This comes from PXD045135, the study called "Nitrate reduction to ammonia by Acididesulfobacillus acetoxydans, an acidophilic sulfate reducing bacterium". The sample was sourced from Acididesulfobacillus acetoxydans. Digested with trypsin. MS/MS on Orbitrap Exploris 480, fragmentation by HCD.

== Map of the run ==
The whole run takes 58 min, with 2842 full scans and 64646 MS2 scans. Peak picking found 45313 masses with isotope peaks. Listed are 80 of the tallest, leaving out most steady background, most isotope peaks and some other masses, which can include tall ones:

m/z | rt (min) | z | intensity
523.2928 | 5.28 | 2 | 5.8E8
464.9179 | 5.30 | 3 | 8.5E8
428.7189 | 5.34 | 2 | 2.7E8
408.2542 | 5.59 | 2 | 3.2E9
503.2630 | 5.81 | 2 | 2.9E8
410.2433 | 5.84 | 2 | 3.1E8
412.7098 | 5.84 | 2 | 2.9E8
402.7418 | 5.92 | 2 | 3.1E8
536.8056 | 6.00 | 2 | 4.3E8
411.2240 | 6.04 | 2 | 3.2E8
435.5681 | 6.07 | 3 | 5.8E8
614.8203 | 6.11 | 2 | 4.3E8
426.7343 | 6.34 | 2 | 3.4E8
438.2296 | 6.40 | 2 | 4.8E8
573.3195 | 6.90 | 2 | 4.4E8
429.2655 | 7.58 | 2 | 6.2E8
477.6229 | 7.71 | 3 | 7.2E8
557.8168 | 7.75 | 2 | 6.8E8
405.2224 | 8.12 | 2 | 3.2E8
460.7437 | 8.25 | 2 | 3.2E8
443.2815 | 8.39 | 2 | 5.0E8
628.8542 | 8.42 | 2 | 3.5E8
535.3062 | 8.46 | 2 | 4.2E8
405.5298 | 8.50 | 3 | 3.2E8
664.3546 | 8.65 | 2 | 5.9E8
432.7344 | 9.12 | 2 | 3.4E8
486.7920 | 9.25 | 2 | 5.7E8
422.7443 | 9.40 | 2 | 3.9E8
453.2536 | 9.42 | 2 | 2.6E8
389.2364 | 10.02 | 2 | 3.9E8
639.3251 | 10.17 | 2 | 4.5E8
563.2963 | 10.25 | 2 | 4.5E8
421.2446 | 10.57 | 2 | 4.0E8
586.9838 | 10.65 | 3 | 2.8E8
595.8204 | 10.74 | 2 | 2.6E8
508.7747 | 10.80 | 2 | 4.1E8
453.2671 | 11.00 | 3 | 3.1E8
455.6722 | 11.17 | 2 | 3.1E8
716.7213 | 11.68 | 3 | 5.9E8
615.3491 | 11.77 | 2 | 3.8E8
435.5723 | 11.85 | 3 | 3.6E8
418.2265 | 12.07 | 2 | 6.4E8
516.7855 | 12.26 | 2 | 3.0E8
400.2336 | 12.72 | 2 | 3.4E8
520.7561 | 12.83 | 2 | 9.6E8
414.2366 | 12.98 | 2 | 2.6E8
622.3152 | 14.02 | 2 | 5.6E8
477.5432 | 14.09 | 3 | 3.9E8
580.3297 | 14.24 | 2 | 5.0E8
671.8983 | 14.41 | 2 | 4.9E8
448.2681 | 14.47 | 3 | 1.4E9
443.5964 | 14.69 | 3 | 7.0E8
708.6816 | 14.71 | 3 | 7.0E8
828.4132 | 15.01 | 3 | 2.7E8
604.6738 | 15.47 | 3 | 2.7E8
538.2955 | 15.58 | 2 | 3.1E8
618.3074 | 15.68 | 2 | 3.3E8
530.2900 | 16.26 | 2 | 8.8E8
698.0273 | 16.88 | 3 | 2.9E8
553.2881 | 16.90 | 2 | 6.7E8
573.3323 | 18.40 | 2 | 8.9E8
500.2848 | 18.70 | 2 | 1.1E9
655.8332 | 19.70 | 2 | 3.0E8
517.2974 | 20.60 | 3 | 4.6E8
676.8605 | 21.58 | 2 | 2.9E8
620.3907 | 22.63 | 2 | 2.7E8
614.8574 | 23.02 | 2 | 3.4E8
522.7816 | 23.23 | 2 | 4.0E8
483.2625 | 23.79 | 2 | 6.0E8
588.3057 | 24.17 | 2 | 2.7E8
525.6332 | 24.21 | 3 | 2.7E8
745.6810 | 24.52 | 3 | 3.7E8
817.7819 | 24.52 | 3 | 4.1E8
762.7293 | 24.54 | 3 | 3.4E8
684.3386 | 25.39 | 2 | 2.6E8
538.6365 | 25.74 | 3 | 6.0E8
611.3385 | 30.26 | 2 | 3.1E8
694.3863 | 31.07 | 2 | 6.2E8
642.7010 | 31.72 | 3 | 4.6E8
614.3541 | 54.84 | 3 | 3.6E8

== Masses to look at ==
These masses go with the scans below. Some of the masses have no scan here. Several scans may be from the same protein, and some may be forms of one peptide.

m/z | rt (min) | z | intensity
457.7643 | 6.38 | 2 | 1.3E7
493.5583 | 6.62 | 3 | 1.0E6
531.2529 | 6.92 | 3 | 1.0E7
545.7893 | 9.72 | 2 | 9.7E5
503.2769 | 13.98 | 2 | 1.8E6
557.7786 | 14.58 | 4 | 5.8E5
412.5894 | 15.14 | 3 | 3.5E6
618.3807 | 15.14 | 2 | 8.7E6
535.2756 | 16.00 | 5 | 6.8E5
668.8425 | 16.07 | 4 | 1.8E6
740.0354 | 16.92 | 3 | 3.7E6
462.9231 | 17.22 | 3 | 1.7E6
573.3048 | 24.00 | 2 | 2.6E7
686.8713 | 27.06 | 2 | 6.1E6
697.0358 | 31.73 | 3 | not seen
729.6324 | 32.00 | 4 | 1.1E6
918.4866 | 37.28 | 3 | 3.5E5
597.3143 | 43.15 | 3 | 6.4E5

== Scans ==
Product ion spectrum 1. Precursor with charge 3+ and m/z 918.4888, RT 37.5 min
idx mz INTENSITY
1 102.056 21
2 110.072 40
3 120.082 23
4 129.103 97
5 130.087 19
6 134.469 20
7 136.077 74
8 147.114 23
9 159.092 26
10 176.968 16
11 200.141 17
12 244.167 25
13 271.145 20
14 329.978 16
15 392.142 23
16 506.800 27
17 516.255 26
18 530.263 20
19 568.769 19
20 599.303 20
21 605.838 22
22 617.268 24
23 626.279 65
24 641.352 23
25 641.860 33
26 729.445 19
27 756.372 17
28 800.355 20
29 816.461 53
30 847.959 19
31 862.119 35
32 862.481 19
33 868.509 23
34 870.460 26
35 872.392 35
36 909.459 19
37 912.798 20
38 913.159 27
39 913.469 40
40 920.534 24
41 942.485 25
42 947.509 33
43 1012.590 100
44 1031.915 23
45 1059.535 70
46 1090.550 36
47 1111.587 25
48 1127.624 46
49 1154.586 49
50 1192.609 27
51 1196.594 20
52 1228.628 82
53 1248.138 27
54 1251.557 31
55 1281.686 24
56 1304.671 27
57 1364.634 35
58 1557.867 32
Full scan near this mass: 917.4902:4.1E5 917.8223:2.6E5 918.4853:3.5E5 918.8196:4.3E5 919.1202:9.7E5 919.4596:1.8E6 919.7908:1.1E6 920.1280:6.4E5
Peak labels:
y1+ 147.114
y8+ 1059.535
y8++ 530.263
y9+ 1196.594
y15++ 942.485
b4+ 516.255
b8+ 870.460
b10+ 1111.587
b11++ 605.838
b12+ 1281.686
b12++ 641.352
b14+ 1557.867
b15++ 847.959
b19++ 1090.550
b20++ 1154.586
y1-H2O+ 129.103
y1-NH3+ 130.087
precursor-NH3+++ 912.798
immonium E 102.056
immonium H 110.072
immonium F 120.082
immonium Y 136.077
immonium W 159.092
First choice: RFPDLPGSLQVAYIHPQMEQWIK
P(correct): 0.90
From: Uncharacterized protein (DEACI_1895, A0A8S0WY20)

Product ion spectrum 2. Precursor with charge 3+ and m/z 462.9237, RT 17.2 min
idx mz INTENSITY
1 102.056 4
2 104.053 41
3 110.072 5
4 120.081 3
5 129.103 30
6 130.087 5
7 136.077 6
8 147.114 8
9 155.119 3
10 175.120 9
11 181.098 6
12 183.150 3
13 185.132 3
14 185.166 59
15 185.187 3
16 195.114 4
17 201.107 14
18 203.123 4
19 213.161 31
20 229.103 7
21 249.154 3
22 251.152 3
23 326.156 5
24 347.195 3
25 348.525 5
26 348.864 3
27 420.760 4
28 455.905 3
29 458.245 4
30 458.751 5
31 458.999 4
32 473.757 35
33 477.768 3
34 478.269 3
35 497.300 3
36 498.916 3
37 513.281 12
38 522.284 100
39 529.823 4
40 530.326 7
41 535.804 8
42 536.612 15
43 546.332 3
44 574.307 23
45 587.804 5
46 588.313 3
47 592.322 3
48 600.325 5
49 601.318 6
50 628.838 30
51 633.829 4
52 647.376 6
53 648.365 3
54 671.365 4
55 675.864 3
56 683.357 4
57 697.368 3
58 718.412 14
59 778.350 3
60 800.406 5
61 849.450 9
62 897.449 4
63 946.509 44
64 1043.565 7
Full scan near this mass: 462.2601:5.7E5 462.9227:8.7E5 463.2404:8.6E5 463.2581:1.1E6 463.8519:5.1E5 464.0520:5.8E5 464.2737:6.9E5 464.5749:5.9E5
Peak labels:
y1+ 147.114
y3+ 347.195
y5+ 546.332
y6+ 647.376
y7+ 718.412
y8+ 849.450
y9+ 946.509
y9++ 473.757
y10+ 1043.565
y10++ 522.284
y10+++ 348.525
y11++ 587.804
b2+ 213.161
y1-H2O+ 129.103
y1-NH3+ 130.087
y10-H2O++ 513.281
a2+ 185.166
PP internal 195.114
MP-CO internal 201.107
MP internal 229.103
MPP internal 326.156
PMATAK internal 600.325
immonium E 102.056
immonium M 104.053
First choice: LVMPPMATAKAEK
P(correct): 0.99
From: NADH oxidase (DEACI_1308, A0A8S0W3M4)

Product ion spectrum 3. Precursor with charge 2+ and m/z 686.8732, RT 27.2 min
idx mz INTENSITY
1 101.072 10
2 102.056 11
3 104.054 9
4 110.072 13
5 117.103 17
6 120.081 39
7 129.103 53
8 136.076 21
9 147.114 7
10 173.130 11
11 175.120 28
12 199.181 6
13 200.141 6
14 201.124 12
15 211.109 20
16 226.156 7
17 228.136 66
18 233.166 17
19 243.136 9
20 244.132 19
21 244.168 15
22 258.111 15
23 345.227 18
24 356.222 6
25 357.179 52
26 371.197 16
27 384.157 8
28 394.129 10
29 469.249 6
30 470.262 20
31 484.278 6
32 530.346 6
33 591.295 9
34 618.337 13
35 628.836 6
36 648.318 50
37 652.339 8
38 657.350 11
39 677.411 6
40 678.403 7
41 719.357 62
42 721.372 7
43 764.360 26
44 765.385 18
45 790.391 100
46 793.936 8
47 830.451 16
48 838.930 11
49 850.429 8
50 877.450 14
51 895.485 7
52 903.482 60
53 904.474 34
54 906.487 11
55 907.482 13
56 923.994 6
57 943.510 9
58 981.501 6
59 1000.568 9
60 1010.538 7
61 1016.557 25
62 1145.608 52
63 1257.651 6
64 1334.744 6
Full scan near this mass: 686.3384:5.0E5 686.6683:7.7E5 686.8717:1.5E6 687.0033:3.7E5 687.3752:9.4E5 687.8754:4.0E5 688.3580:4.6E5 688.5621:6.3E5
Peak labels:
y1+ 175.120
y3+ 345.227
y5+ 591.295
y6+ 648.318
y7+ 719.357
y8+ 790.391
y9+ 903.482
y10+ 1016.557
y11+ 1145.608
b2+ 228.136
b3+ 357.179
b4+ 470.262
b2-NH3+ 211.109
b9-H2O+ 895.485
a2+ 200.141
EL internal 243.136
QE internal 258.111
ELL internal 356.222
QEL internal 371.197
QELL internal 484.278
immonium Q 101.072
immonium E 102.056
immonium M 104.054
First choice: VQELLAAGMDVAR
P(correct): 0.99
From: Pyruvate kinase (DEACI_2592, A0A8S0WZE6)

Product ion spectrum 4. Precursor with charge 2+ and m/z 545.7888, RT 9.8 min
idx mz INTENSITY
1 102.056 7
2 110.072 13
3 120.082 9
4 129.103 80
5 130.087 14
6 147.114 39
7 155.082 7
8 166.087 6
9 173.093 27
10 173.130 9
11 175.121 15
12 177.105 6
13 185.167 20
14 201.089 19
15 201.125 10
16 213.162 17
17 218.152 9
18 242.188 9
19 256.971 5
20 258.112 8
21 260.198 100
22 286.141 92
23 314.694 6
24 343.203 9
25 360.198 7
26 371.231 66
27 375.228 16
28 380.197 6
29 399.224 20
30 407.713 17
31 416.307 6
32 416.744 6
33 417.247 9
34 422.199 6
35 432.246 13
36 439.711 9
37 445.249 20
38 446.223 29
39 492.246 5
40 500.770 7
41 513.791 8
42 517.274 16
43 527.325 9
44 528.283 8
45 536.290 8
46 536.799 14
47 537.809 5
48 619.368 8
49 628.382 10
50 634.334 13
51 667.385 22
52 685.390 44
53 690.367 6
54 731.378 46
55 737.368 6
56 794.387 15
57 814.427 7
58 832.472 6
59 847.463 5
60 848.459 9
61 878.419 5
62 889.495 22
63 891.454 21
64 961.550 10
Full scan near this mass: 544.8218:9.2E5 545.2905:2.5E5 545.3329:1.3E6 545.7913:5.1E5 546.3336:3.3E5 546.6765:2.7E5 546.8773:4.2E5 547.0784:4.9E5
Compared with scan 2, the neutral mass is about 296.19 Da lighter. The peaks in common include scan 2's b2+ and y1+. Shifted by that mass, divided by the ion's charge: scan 2's y11++ to 439.711 (y8++ here).
Peak labels:
y1+ 147.114
y2+ 218.152
y6+ 634.334
y7+ 731.378
y8+ 878.419
y8++ 439.711
b2+ 213.162
b3+ 360.198
y1-H2O+ 129.103
y1-NH3+ 130.087
y2-NH3+ 201.125
y7-CH4SO+ 667.385
y8-CH4SO++ 407.713
b5-H2O+ 536.290
a2+ 185.167
precursor-CH4SO++ 513.791
First choice: LVM[+15.9949]PPM[+15.9949]ATAK
P(correct): 0.99
From: NADH oxidase (DEACI_1308, A0A8S0W3M4)

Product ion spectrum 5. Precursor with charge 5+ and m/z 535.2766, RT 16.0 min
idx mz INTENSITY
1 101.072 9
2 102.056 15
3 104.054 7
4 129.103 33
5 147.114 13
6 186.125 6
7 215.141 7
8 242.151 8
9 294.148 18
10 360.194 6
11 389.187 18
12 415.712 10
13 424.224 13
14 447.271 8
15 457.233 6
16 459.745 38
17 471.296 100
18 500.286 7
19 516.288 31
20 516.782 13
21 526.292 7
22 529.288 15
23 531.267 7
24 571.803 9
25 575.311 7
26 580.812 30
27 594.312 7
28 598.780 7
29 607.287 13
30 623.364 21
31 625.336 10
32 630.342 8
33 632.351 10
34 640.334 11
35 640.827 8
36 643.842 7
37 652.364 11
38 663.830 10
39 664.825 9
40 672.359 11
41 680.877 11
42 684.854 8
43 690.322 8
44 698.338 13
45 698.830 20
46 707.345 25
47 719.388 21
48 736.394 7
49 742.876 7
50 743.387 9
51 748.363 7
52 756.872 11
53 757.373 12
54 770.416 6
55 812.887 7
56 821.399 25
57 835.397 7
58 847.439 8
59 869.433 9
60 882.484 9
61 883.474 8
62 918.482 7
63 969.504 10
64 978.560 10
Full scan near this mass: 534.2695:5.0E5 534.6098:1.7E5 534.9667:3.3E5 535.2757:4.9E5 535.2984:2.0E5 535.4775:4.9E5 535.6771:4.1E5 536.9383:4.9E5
Peak labels:
y1+ 147.114
y4+ 447.271
y6+ 632.351
y7+ 719.388
y7++ 360.194
y8+ 847.439
y8++ 424.224
y9+ 918.482
y9++ 459.745
y10++ 516.288
y11++ 580.812
y12++ 630.342
b11++ 607.287
b12++ 663.830
b13++ 707.345
b14++ 756.872
b15++ 821.399
y1-H2O+ 129.103
y8-NH3++ 415.712
y11-H2O++ 571.803
b11-NH3++ 598.780
b13-H2O++ 698.338
b13-NH3++ 698.830
b14-NH3++ 748.363
b15-NH3++ 812.887
b16-NH3++ 869.433
PELSV internal 526.292
immonium Q 101.072
immonium E 102.056
b14++ isotope 757.373
First choice: NGRTETDGRPELSVEIAQSGQSGRK
P(correct): 0.90
From: Protein-export membrane protein SecF (secF, A0A8S0WG93)

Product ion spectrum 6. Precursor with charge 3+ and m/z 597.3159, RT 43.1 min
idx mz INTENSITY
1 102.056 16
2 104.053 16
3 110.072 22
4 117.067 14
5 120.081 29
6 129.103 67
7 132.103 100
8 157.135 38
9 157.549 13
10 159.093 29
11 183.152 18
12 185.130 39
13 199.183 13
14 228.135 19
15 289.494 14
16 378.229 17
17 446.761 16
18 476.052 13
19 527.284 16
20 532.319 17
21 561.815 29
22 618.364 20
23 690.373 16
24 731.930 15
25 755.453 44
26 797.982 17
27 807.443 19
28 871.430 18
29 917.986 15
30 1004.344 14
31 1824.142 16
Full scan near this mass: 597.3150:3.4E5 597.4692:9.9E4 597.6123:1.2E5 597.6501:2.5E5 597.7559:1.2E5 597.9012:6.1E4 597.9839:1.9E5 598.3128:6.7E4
Peak labels:
y1+ 132.103
b2+ 185.130
b5+ 527.284
b8+ 871.430
a2+ 157.135
immonium E 102.056
immonium M 104.053
immonium W 159.093
First choice: ALLNDSAWAGKAMESLI
P(correct): 0.90
From: NADH oxidase (DEACI_1308, A0A8S0W3M4)

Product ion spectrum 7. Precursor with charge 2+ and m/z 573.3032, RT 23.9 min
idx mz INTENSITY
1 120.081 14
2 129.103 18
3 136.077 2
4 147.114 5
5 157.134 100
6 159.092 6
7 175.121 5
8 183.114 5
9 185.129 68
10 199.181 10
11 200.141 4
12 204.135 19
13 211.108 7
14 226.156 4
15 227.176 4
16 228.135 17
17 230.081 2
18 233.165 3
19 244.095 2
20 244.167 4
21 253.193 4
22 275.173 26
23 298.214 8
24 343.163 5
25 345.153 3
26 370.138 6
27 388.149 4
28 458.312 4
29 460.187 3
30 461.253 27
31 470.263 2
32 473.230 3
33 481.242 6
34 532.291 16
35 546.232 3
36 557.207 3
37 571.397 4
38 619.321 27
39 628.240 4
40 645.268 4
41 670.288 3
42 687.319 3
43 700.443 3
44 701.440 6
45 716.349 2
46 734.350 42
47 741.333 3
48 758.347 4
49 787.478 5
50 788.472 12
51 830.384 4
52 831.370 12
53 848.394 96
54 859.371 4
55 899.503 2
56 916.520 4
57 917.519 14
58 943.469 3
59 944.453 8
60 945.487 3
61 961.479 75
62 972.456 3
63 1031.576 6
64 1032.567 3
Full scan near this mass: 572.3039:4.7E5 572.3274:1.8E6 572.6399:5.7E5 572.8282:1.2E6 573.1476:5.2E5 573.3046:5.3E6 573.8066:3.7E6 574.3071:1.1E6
Peak labels:
y1+ 147.114
y2+ 204.135
y3+ 275.173
y4+ 461.253
y5+ 532.291
y6+ 619.321
y7+ 734.350
y8+ 848.394
y9+ 961.479
y9++ 481.242
b2+ 185.129
b3+ 298.214
y1-H2O+ 129.103
y8-H2O+ 830.384
y8-NH3+ 831.370
y9-H2O+ 943.469
y9-NH3+ 944.453
a2+ 157.134
LL-CO internal 199.181
LL internal 227.176
ND internal 230.081
LND internal 343.163
NDSA internal 388.149
DSAW internal 460.187
immonium W 159.092
First choice: ALLNDSAWAGK
P(correct): 0.99
From: NADH oxidase (DEACI_1308, A0A8S0W3M4)
Another precursor seems to contribute: LNESELALVR/2 at m/z 572.33, with y1+ 175.121, b2+ 228.135, y4+ 458.312, y5+ 571.397, y6+ 700.443, y8+ 916.520

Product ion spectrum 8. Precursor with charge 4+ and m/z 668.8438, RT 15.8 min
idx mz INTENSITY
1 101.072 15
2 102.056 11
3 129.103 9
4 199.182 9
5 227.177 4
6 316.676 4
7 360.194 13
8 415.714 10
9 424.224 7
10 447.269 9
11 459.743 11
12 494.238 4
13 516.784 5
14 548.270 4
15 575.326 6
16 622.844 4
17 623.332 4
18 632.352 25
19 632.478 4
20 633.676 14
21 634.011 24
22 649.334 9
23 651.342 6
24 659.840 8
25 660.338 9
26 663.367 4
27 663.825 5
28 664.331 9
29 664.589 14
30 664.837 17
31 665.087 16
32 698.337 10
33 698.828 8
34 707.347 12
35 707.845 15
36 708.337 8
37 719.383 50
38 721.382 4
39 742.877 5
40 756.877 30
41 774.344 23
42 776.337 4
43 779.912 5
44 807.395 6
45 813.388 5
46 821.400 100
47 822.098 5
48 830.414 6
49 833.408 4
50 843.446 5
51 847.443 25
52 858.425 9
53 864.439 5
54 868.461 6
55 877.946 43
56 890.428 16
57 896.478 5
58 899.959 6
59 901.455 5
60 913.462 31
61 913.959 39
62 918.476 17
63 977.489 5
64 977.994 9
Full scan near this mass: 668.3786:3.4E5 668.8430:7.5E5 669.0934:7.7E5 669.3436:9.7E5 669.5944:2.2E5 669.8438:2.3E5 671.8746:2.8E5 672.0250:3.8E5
The same neutral mass as scan 5, in a different charge state and at about the same time. Shared peaks include that scan's y4+, y6+, y7+, y7++, y8+, y8++, y9+ and y9++.
Peak labels:
y4+ 447.269
y5+ 575.326
y6+ 632.352
y6++ 316.676
y7+ 719.383
y7++ 360.194
y8+ 847.443
y8++ 424.224
y9+ 918.476
y9++ 459.743
y16++ 843.446
y18+++ 633.676
b7+ 774.344
b9++ 494.238
b12++ 663.825
b13++ 707.347
b14++ 756.877
b15++ 821.400
b16++ 877.946
b17++ 913.462
b18++ 977.489
y1-H2O+ 129.103
y8-NH3+ 830.414
y8-NH3++ 415.714
y9-NH3+ 901.455
b13-H2O++ 698.337
b13-NH3++ 698.828
precursor-H2O++++ 664.331
precursor-NH3++++ 664.589
immonium Q 101.072
immonium E 102.056
y18+++ isotope 634.011
precursor-NH3++++ isotope 664.837
precursor-NH3++++ 2nd isotope 665.087
b13++ isotope 707.845
b17++ isotope 913.959
b18++ isotope 977.994
First choice: NGRTETDGRPELSVEIAQSGQSGRK
P(correct): 0.99
From: Protein-export membrane protein SecF (secF, A0A8S0WG93)

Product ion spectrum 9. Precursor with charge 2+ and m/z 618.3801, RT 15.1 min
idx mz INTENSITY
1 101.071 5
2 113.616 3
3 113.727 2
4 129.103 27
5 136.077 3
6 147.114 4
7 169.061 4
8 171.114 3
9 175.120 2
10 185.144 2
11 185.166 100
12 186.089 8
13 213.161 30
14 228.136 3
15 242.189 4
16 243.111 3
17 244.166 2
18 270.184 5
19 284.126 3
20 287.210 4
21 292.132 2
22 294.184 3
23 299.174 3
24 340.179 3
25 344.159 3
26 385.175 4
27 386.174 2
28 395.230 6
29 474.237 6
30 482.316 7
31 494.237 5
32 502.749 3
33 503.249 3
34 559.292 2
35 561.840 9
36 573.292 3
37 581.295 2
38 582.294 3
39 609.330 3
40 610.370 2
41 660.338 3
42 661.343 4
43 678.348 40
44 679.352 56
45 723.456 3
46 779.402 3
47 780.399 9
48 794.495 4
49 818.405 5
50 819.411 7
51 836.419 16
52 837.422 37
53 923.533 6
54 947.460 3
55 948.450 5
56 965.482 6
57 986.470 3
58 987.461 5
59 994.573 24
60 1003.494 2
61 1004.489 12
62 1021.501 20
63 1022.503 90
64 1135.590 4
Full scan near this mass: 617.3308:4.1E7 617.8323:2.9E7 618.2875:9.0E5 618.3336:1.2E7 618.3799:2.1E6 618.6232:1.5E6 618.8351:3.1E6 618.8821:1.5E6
Peak labels:
y1+ 175.120
y4+ 482.316
y5+ 610.370
y6+ 723.456
y7+ 794.495
y8+ 923.533
y9+ 994.573
y10++ 561.840
b2+ 242.189
immonium Q 101.071
First choice: IKAEALQPLPR
P(correct): 0.90
From: L-aspartate oxidase (DEACI_0555, A0A8S0WVX0)
Another precursor seems to contribute: VIGQGTPGETFK/2 at m/z 617.33, with y1+ 147.114, b2+ 213.161, b3+ 270.184, y2+ 294.184, y3+ 395.230, y5+ 581.295, y6+ 678.348, y7+ 779.402, y8+ 836.419, y10+ 1021.501

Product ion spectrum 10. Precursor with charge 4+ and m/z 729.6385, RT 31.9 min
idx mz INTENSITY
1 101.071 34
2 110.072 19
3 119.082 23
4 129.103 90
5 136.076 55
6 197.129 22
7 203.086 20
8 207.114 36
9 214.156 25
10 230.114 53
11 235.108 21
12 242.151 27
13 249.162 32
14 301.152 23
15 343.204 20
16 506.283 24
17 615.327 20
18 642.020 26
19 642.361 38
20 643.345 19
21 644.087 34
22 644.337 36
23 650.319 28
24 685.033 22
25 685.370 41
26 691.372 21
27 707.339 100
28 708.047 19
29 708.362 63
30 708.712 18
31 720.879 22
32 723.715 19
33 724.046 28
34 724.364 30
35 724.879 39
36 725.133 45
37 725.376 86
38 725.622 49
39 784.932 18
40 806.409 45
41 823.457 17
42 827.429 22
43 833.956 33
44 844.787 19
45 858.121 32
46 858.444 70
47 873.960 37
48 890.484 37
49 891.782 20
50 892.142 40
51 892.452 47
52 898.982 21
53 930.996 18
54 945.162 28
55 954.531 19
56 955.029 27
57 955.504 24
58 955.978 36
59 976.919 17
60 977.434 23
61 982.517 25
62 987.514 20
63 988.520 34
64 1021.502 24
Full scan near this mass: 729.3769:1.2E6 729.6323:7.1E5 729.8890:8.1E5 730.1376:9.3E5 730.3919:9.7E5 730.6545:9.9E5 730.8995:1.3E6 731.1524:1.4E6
Peak labels:
y6+ 650.319
y7+ 707.339
y8+ 806.409
y10+ 1021.502
b2+ 230.114
b3+ 301.152
y1-H2O+ 129.103
precursor-H2O++++ 725.133
immonium Q 101.071
immonium Y 136.076
First choice: TQALDEQTRNKLLAALQSQVGPYDAGK
P(correct): 0.60
From: Protein-export membrane protein SecF (secF, A0A8S0WG93), if the peptide is right

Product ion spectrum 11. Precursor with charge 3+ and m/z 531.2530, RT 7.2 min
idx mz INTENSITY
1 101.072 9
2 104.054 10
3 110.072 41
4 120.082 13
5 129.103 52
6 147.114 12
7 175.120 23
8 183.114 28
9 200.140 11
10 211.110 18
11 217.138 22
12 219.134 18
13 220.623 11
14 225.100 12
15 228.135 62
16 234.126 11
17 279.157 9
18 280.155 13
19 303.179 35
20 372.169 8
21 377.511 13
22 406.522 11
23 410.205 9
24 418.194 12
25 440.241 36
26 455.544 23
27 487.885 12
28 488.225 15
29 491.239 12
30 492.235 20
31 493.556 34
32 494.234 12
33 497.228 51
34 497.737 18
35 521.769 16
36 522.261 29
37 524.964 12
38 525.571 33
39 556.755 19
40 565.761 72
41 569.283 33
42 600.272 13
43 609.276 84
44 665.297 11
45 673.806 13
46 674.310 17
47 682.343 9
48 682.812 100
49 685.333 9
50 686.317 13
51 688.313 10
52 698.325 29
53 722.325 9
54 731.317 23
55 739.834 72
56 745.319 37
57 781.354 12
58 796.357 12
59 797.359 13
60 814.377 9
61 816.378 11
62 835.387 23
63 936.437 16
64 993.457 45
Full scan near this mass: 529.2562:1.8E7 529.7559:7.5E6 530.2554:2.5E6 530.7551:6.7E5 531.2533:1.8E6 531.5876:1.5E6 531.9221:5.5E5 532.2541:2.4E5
Peak labels:
y1+ 175.120
y3+ 303.179
y4+ 440.241
y4++ 220.623
y5+ 569.283
y6+ 698.325
y7+ 835.387
y7++ 418.194
y8+ 936.437
y9+ 993.457
y9++ 497.228
y10++ 565.761
y11++ 609.276
y11+++ 406.522
y12++ 682.812
y12+++ 455.544
y13++ 739.834
y13+++ 493.556
b2+ 228.135
b12++ 673.806
y9-H2O++ 488.225
y10-H2O++ 556.755
y11-H2O++ 600.272
y13-NH3++ 731.317
b2-NH3+ 211.110
a2+ 200.140
precursor-NH3+++ 525.571
SH internal 225.100
FSH internal 372.169
immonium H 110.072
immonium F 120.082
b12++ isotope 674.310
First choice: LNFSHGTHEEHGAR
P(correct): 0.99
From: Pyruvate kinase (DEACI_2592, A0A8S0WZE6)

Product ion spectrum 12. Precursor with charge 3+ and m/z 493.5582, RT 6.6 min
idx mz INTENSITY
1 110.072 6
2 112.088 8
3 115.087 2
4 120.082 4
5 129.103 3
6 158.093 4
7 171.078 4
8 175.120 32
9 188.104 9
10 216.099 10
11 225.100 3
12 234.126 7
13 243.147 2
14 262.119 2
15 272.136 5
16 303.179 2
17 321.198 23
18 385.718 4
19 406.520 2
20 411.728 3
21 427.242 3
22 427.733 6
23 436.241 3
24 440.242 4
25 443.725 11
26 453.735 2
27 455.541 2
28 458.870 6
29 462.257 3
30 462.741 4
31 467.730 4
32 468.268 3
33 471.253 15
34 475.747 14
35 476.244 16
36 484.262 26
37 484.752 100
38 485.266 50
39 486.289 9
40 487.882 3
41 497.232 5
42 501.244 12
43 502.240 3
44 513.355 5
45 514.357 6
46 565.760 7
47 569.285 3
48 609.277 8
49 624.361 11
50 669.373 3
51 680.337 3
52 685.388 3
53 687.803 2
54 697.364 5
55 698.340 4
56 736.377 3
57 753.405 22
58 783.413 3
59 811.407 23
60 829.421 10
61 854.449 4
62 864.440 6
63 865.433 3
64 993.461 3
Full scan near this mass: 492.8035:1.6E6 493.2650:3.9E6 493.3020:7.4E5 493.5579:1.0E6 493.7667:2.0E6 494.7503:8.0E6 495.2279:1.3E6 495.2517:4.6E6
Compared with scan 11, this peptide measures about 113.08 Da lighter. Recurring here: that scan's y4+, y5+, y9+, y9++, y10++, y11++, y11+++ and y12+++.
Peak labels:
y1+ 175.120
y3+ 303.179
y4+ 440.242
y5+ 569.285
y9+ 993.461
y9++ 497.232
y10++ 565.760
y11++ 609.277
y11+++ 406.520
y12+++ 455.541
b2+ 262.119
y1-NH3+ 158.093
a2+ 234.126
precursor-NH3+++ 487.882
immonium H 110.072
immonium R-NH3 112.088
immonium F 120.082
First choice: NFSHGTHEEHGAR
P(correct): 0.99
From: Pyruvate kinase (DEACI_2592, A0A8S0WZE6)

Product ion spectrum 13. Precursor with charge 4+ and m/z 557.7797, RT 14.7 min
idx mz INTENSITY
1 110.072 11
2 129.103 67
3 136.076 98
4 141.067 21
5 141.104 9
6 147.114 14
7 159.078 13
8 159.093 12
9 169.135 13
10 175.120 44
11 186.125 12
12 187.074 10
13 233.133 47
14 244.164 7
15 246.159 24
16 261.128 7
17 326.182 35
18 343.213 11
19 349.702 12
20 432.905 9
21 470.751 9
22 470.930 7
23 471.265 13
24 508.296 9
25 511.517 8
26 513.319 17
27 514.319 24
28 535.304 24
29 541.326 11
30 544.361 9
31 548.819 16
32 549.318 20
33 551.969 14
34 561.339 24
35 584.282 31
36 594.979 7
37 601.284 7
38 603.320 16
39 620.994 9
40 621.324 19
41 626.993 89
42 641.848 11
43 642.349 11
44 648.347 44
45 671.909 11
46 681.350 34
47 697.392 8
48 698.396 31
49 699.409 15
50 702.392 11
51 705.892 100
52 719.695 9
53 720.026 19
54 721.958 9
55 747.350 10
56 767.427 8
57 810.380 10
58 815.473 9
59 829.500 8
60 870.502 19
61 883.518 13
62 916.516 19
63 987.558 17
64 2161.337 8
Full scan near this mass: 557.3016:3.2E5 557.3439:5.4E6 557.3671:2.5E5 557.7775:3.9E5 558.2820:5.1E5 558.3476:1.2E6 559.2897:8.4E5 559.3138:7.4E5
Peak labels:
y1+ 175.120
y5+ 561.339
y6+ 698.396
y6++ 349.702
y8+ 883.518
y9++ 535.304
y11++ 648.347
y16+++ 626.993
y17+++ 681.350
y18+++ 719.695
b2+ 187.074
y3-H2O+ 343.213
a2+ 159.078
PQRSD internal 584.282
immonium H 110.072
immonium Y 136.076
immonium W 159.093
y18+++ isotope 720.026
First choice: ADYPQRSDPEWGKHSLVSR
P(correct): 0.99
From: L-aspartate oxidase (DEACI_0555, A0A8S0WVX0)

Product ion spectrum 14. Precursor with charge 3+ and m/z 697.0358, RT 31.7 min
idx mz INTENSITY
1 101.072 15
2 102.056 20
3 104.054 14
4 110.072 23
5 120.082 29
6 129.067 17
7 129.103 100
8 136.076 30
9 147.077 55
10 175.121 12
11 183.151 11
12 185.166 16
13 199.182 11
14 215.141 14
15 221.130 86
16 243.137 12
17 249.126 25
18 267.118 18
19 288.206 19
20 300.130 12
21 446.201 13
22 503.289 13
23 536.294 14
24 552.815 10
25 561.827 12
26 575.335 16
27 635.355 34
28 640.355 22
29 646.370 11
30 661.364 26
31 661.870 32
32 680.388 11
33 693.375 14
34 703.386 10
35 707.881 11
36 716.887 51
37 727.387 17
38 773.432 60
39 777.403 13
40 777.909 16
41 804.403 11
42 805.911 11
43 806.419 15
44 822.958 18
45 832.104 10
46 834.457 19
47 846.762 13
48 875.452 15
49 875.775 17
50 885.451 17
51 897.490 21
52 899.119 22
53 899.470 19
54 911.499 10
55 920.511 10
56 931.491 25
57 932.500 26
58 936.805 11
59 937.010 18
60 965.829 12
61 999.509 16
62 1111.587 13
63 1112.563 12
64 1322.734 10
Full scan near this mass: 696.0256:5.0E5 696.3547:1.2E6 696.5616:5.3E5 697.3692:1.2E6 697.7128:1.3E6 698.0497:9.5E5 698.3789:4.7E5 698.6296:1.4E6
Peak labels:
y1+ 175.121
y4+ 503.289
y5+ 640.355
y8+ 897.490
y10+ 1111.587
y12++ 661.364
y14++ 777.403
b4+ 536.294
a2+ 267.118
immonium M 104.054
immonium H 110.072
immonium Y 136.076
y12++ isotope 661.870
y14++ isotope 777.909
First choice: MYKLTMPLDVGSLHLTNR
P(correct): 0.80
From: NADH oxidase (DEACI_1308, A0A8S0W3M4), if the peptide is right

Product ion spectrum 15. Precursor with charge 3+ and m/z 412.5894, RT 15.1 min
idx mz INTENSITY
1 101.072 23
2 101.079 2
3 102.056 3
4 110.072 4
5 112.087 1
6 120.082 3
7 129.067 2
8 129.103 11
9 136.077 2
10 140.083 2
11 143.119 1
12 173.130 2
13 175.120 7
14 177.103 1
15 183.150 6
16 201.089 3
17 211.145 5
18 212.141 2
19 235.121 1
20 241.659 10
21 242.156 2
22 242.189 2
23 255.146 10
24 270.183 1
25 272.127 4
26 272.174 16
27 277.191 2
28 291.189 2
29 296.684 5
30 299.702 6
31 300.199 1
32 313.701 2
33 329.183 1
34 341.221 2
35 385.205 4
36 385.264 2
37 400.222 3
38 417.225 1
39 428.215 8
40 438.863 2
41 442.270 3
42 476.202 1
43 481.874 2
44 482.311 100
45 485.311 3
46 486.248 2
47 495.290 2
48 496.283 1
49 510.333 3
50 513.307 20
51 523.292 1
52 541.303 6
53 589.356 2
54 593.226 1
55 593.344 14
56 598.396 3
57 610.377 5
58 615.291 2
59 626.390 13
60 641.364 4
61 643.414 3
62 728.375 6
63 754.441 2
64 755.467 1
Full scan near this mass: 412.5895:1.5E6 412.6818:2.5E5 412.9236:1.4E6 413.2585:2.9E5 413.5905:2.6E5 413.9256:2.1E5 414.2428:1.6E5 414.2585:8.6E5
The same neutral mass as scan 9, at another charge and at about the same time. Shared peaks include scan 9's b2+, y1+, y4+ and y5+.
Peak labels:
y1+ 175.120
y2+ 272.174
y3+ 385.264
y4+ 482.311
y4++ 241.659
y5+ 610.377
b2+ 242.189
b4+ 442.270
b5+ 513.307
b6+ 626.390
b6++ 313.701
b7+ 754.441
y2-NH3+ 255.146
y5-NH3+ 593.344
b5-H2O+ 495.290
b5-NH3+ 496.283
a5+ 485.311
a6+ 598.396
PL-CO internal 183.150
AE internal 201.089
PL internal 211.145
AEA internal 272.127
KAE internal 329.183
KAEA internal 400.222
immonium Q 101.072
immonium E 102.056
immonium R-NH3 112.087
First choice: IKAEALQPLPR
P(correct): 0.99
From: L-aspartate oxidase (DEACI_0555, A0A8S0WVX0)

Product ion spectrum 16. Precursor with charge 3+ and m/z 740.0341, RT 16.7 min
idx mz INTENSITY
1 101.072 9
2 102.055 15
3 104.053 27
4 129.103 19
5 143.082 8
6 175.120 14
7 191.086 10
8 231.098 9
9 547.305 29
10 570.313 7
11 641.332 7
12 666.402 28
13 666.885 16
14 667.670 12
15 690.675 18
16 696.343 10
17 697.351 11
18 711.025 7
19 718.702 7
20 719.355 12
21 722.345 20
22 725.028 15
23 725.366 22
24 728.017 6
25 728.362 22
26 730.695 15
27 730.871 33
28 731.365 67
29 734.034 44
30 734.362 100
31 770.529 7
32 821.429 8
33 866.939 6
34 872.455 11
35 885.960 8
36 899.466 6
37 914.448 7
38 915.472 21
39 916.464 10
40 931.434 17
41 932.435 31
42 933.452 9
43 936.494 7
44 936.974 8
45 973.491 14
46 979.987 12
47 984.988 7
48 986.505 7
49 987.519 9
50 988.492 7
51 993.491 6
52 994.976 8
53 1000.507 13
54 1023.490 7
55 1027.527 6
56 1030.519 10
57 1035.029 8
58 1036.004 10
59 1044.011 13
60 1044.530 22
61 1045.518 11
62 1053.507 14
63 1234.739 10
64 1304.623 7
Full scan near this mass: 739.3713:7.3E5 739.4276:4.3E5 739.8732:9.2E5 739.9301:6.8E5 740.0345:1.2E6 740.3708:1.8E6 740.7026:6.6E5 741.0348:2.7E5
Peak labels:
y1+ 175.120
y7+ 719.355
y14++ 730.871
y17++ 885.960
b2+ 231.098
b19++ 993.491
y19-H2O++ 984.988
precursor-NH3+++ 734.034
immonium Q 101.072
immonium E 102.055
precursor-NH3+++ isotope 734.362
First choice: TETDGRPELSVEIAQSGQSGR with an M+1 precursor
P(correct): 0.30
Close rivals: TDWDIFKSLAERFSEM[+15.9949]AR (confidence 0.10)
From: Protein-export membrane protein SecF (secF, A0A8S0WG93), if the peptide is right

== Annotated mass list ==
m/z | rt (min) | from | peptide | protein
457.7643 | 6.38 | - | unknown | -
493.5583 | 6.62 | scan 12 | NFSHGTHEEHGAR | Pyruvate kinase (A0A8S0WZE6)
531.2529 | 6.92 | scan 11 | LNFSHGTHEEHGAR | Pyruvate kinase (A0A8S0WZE6)
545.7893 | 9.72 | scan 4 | LVM[+15.9949]PPM[+15.9949]ATAK | NADH oxidase (A0A8S0W3M4)
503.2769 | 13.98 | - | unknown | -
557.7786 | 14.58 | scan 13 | ADYPQRSDPEWGKHSLVSR | L-aspartate oxidase (A0A8S0WVX0)
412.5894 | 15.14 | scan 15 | IKAEALQPLPR | L-aspartate oxidase (A0A8S0WVX0)
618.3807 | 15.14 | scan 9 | IKAEALQPLPR | L-aspartate oxidase (A0A8S0WVX0)
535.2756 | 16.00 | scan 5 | NGRTETDGRPELSVEIAQSGQSGRK | secF
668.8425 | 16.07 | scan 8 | NGRTETDGRPELSVEIAQSGQSGRK | secF
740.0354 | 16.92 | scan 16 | TETDGRPELSVEIAQSGQSGR with an M+1 precursor (only a guess) | secF, if the peptide is right
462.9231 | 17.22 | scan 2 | LVMPPMATAKAEK | NADH oxidase (A0A8S0W3M4)
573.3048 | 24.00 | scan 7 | ALLNDSAWAGK | NADH oxidase (A0A8S0W3M4)
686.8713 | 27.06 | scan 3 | VQELLAAGMDVAR | Pyruvate kinase (A0A8S0WZE6)
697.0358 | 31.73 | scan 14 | MYKLTMPLDVGSLHLTNR (uncertain) | NADH oxidase (A0A8S0W3M4), if the peptide is right
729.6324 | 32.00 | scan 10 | TQALDEQTRNKLLAALQSQVGPYDAGK (uncertain) | secF, if the peptide is right
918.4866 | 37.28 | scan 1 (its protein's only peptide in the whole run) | RFPDLPGSLQVAYIHPQMEQWIK | Uncharacterized protein (A0A8S0WY20) (rests on one peptide)
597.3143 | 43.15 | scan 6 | ALLNDSAWAGKAMESLI | NADH oxidase (A0A8S0W3M4)

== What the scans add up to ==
- Scans 2, 4, 6 and 7: 4 peptides of NADH oxidase (DEACI_1308, A0A8S0W3M4). These scans cover residues 19-31 and 314-330 of its 330 residues. Scan 14 may belong here too.
- Scans 3, 11 and 12: 3 peptides of Pyruvate kinase (DEACI_2592, A0A8S0WZE6). These scans cover residues 20-46 of its 577 residues.
- Scans 9, 13 and 15: 2 peptides of L-aspartate oxidase (DEACI_0555, A0A8S0WVX0). These scans cover residues 401-411 and 524-542 of its 556 residues.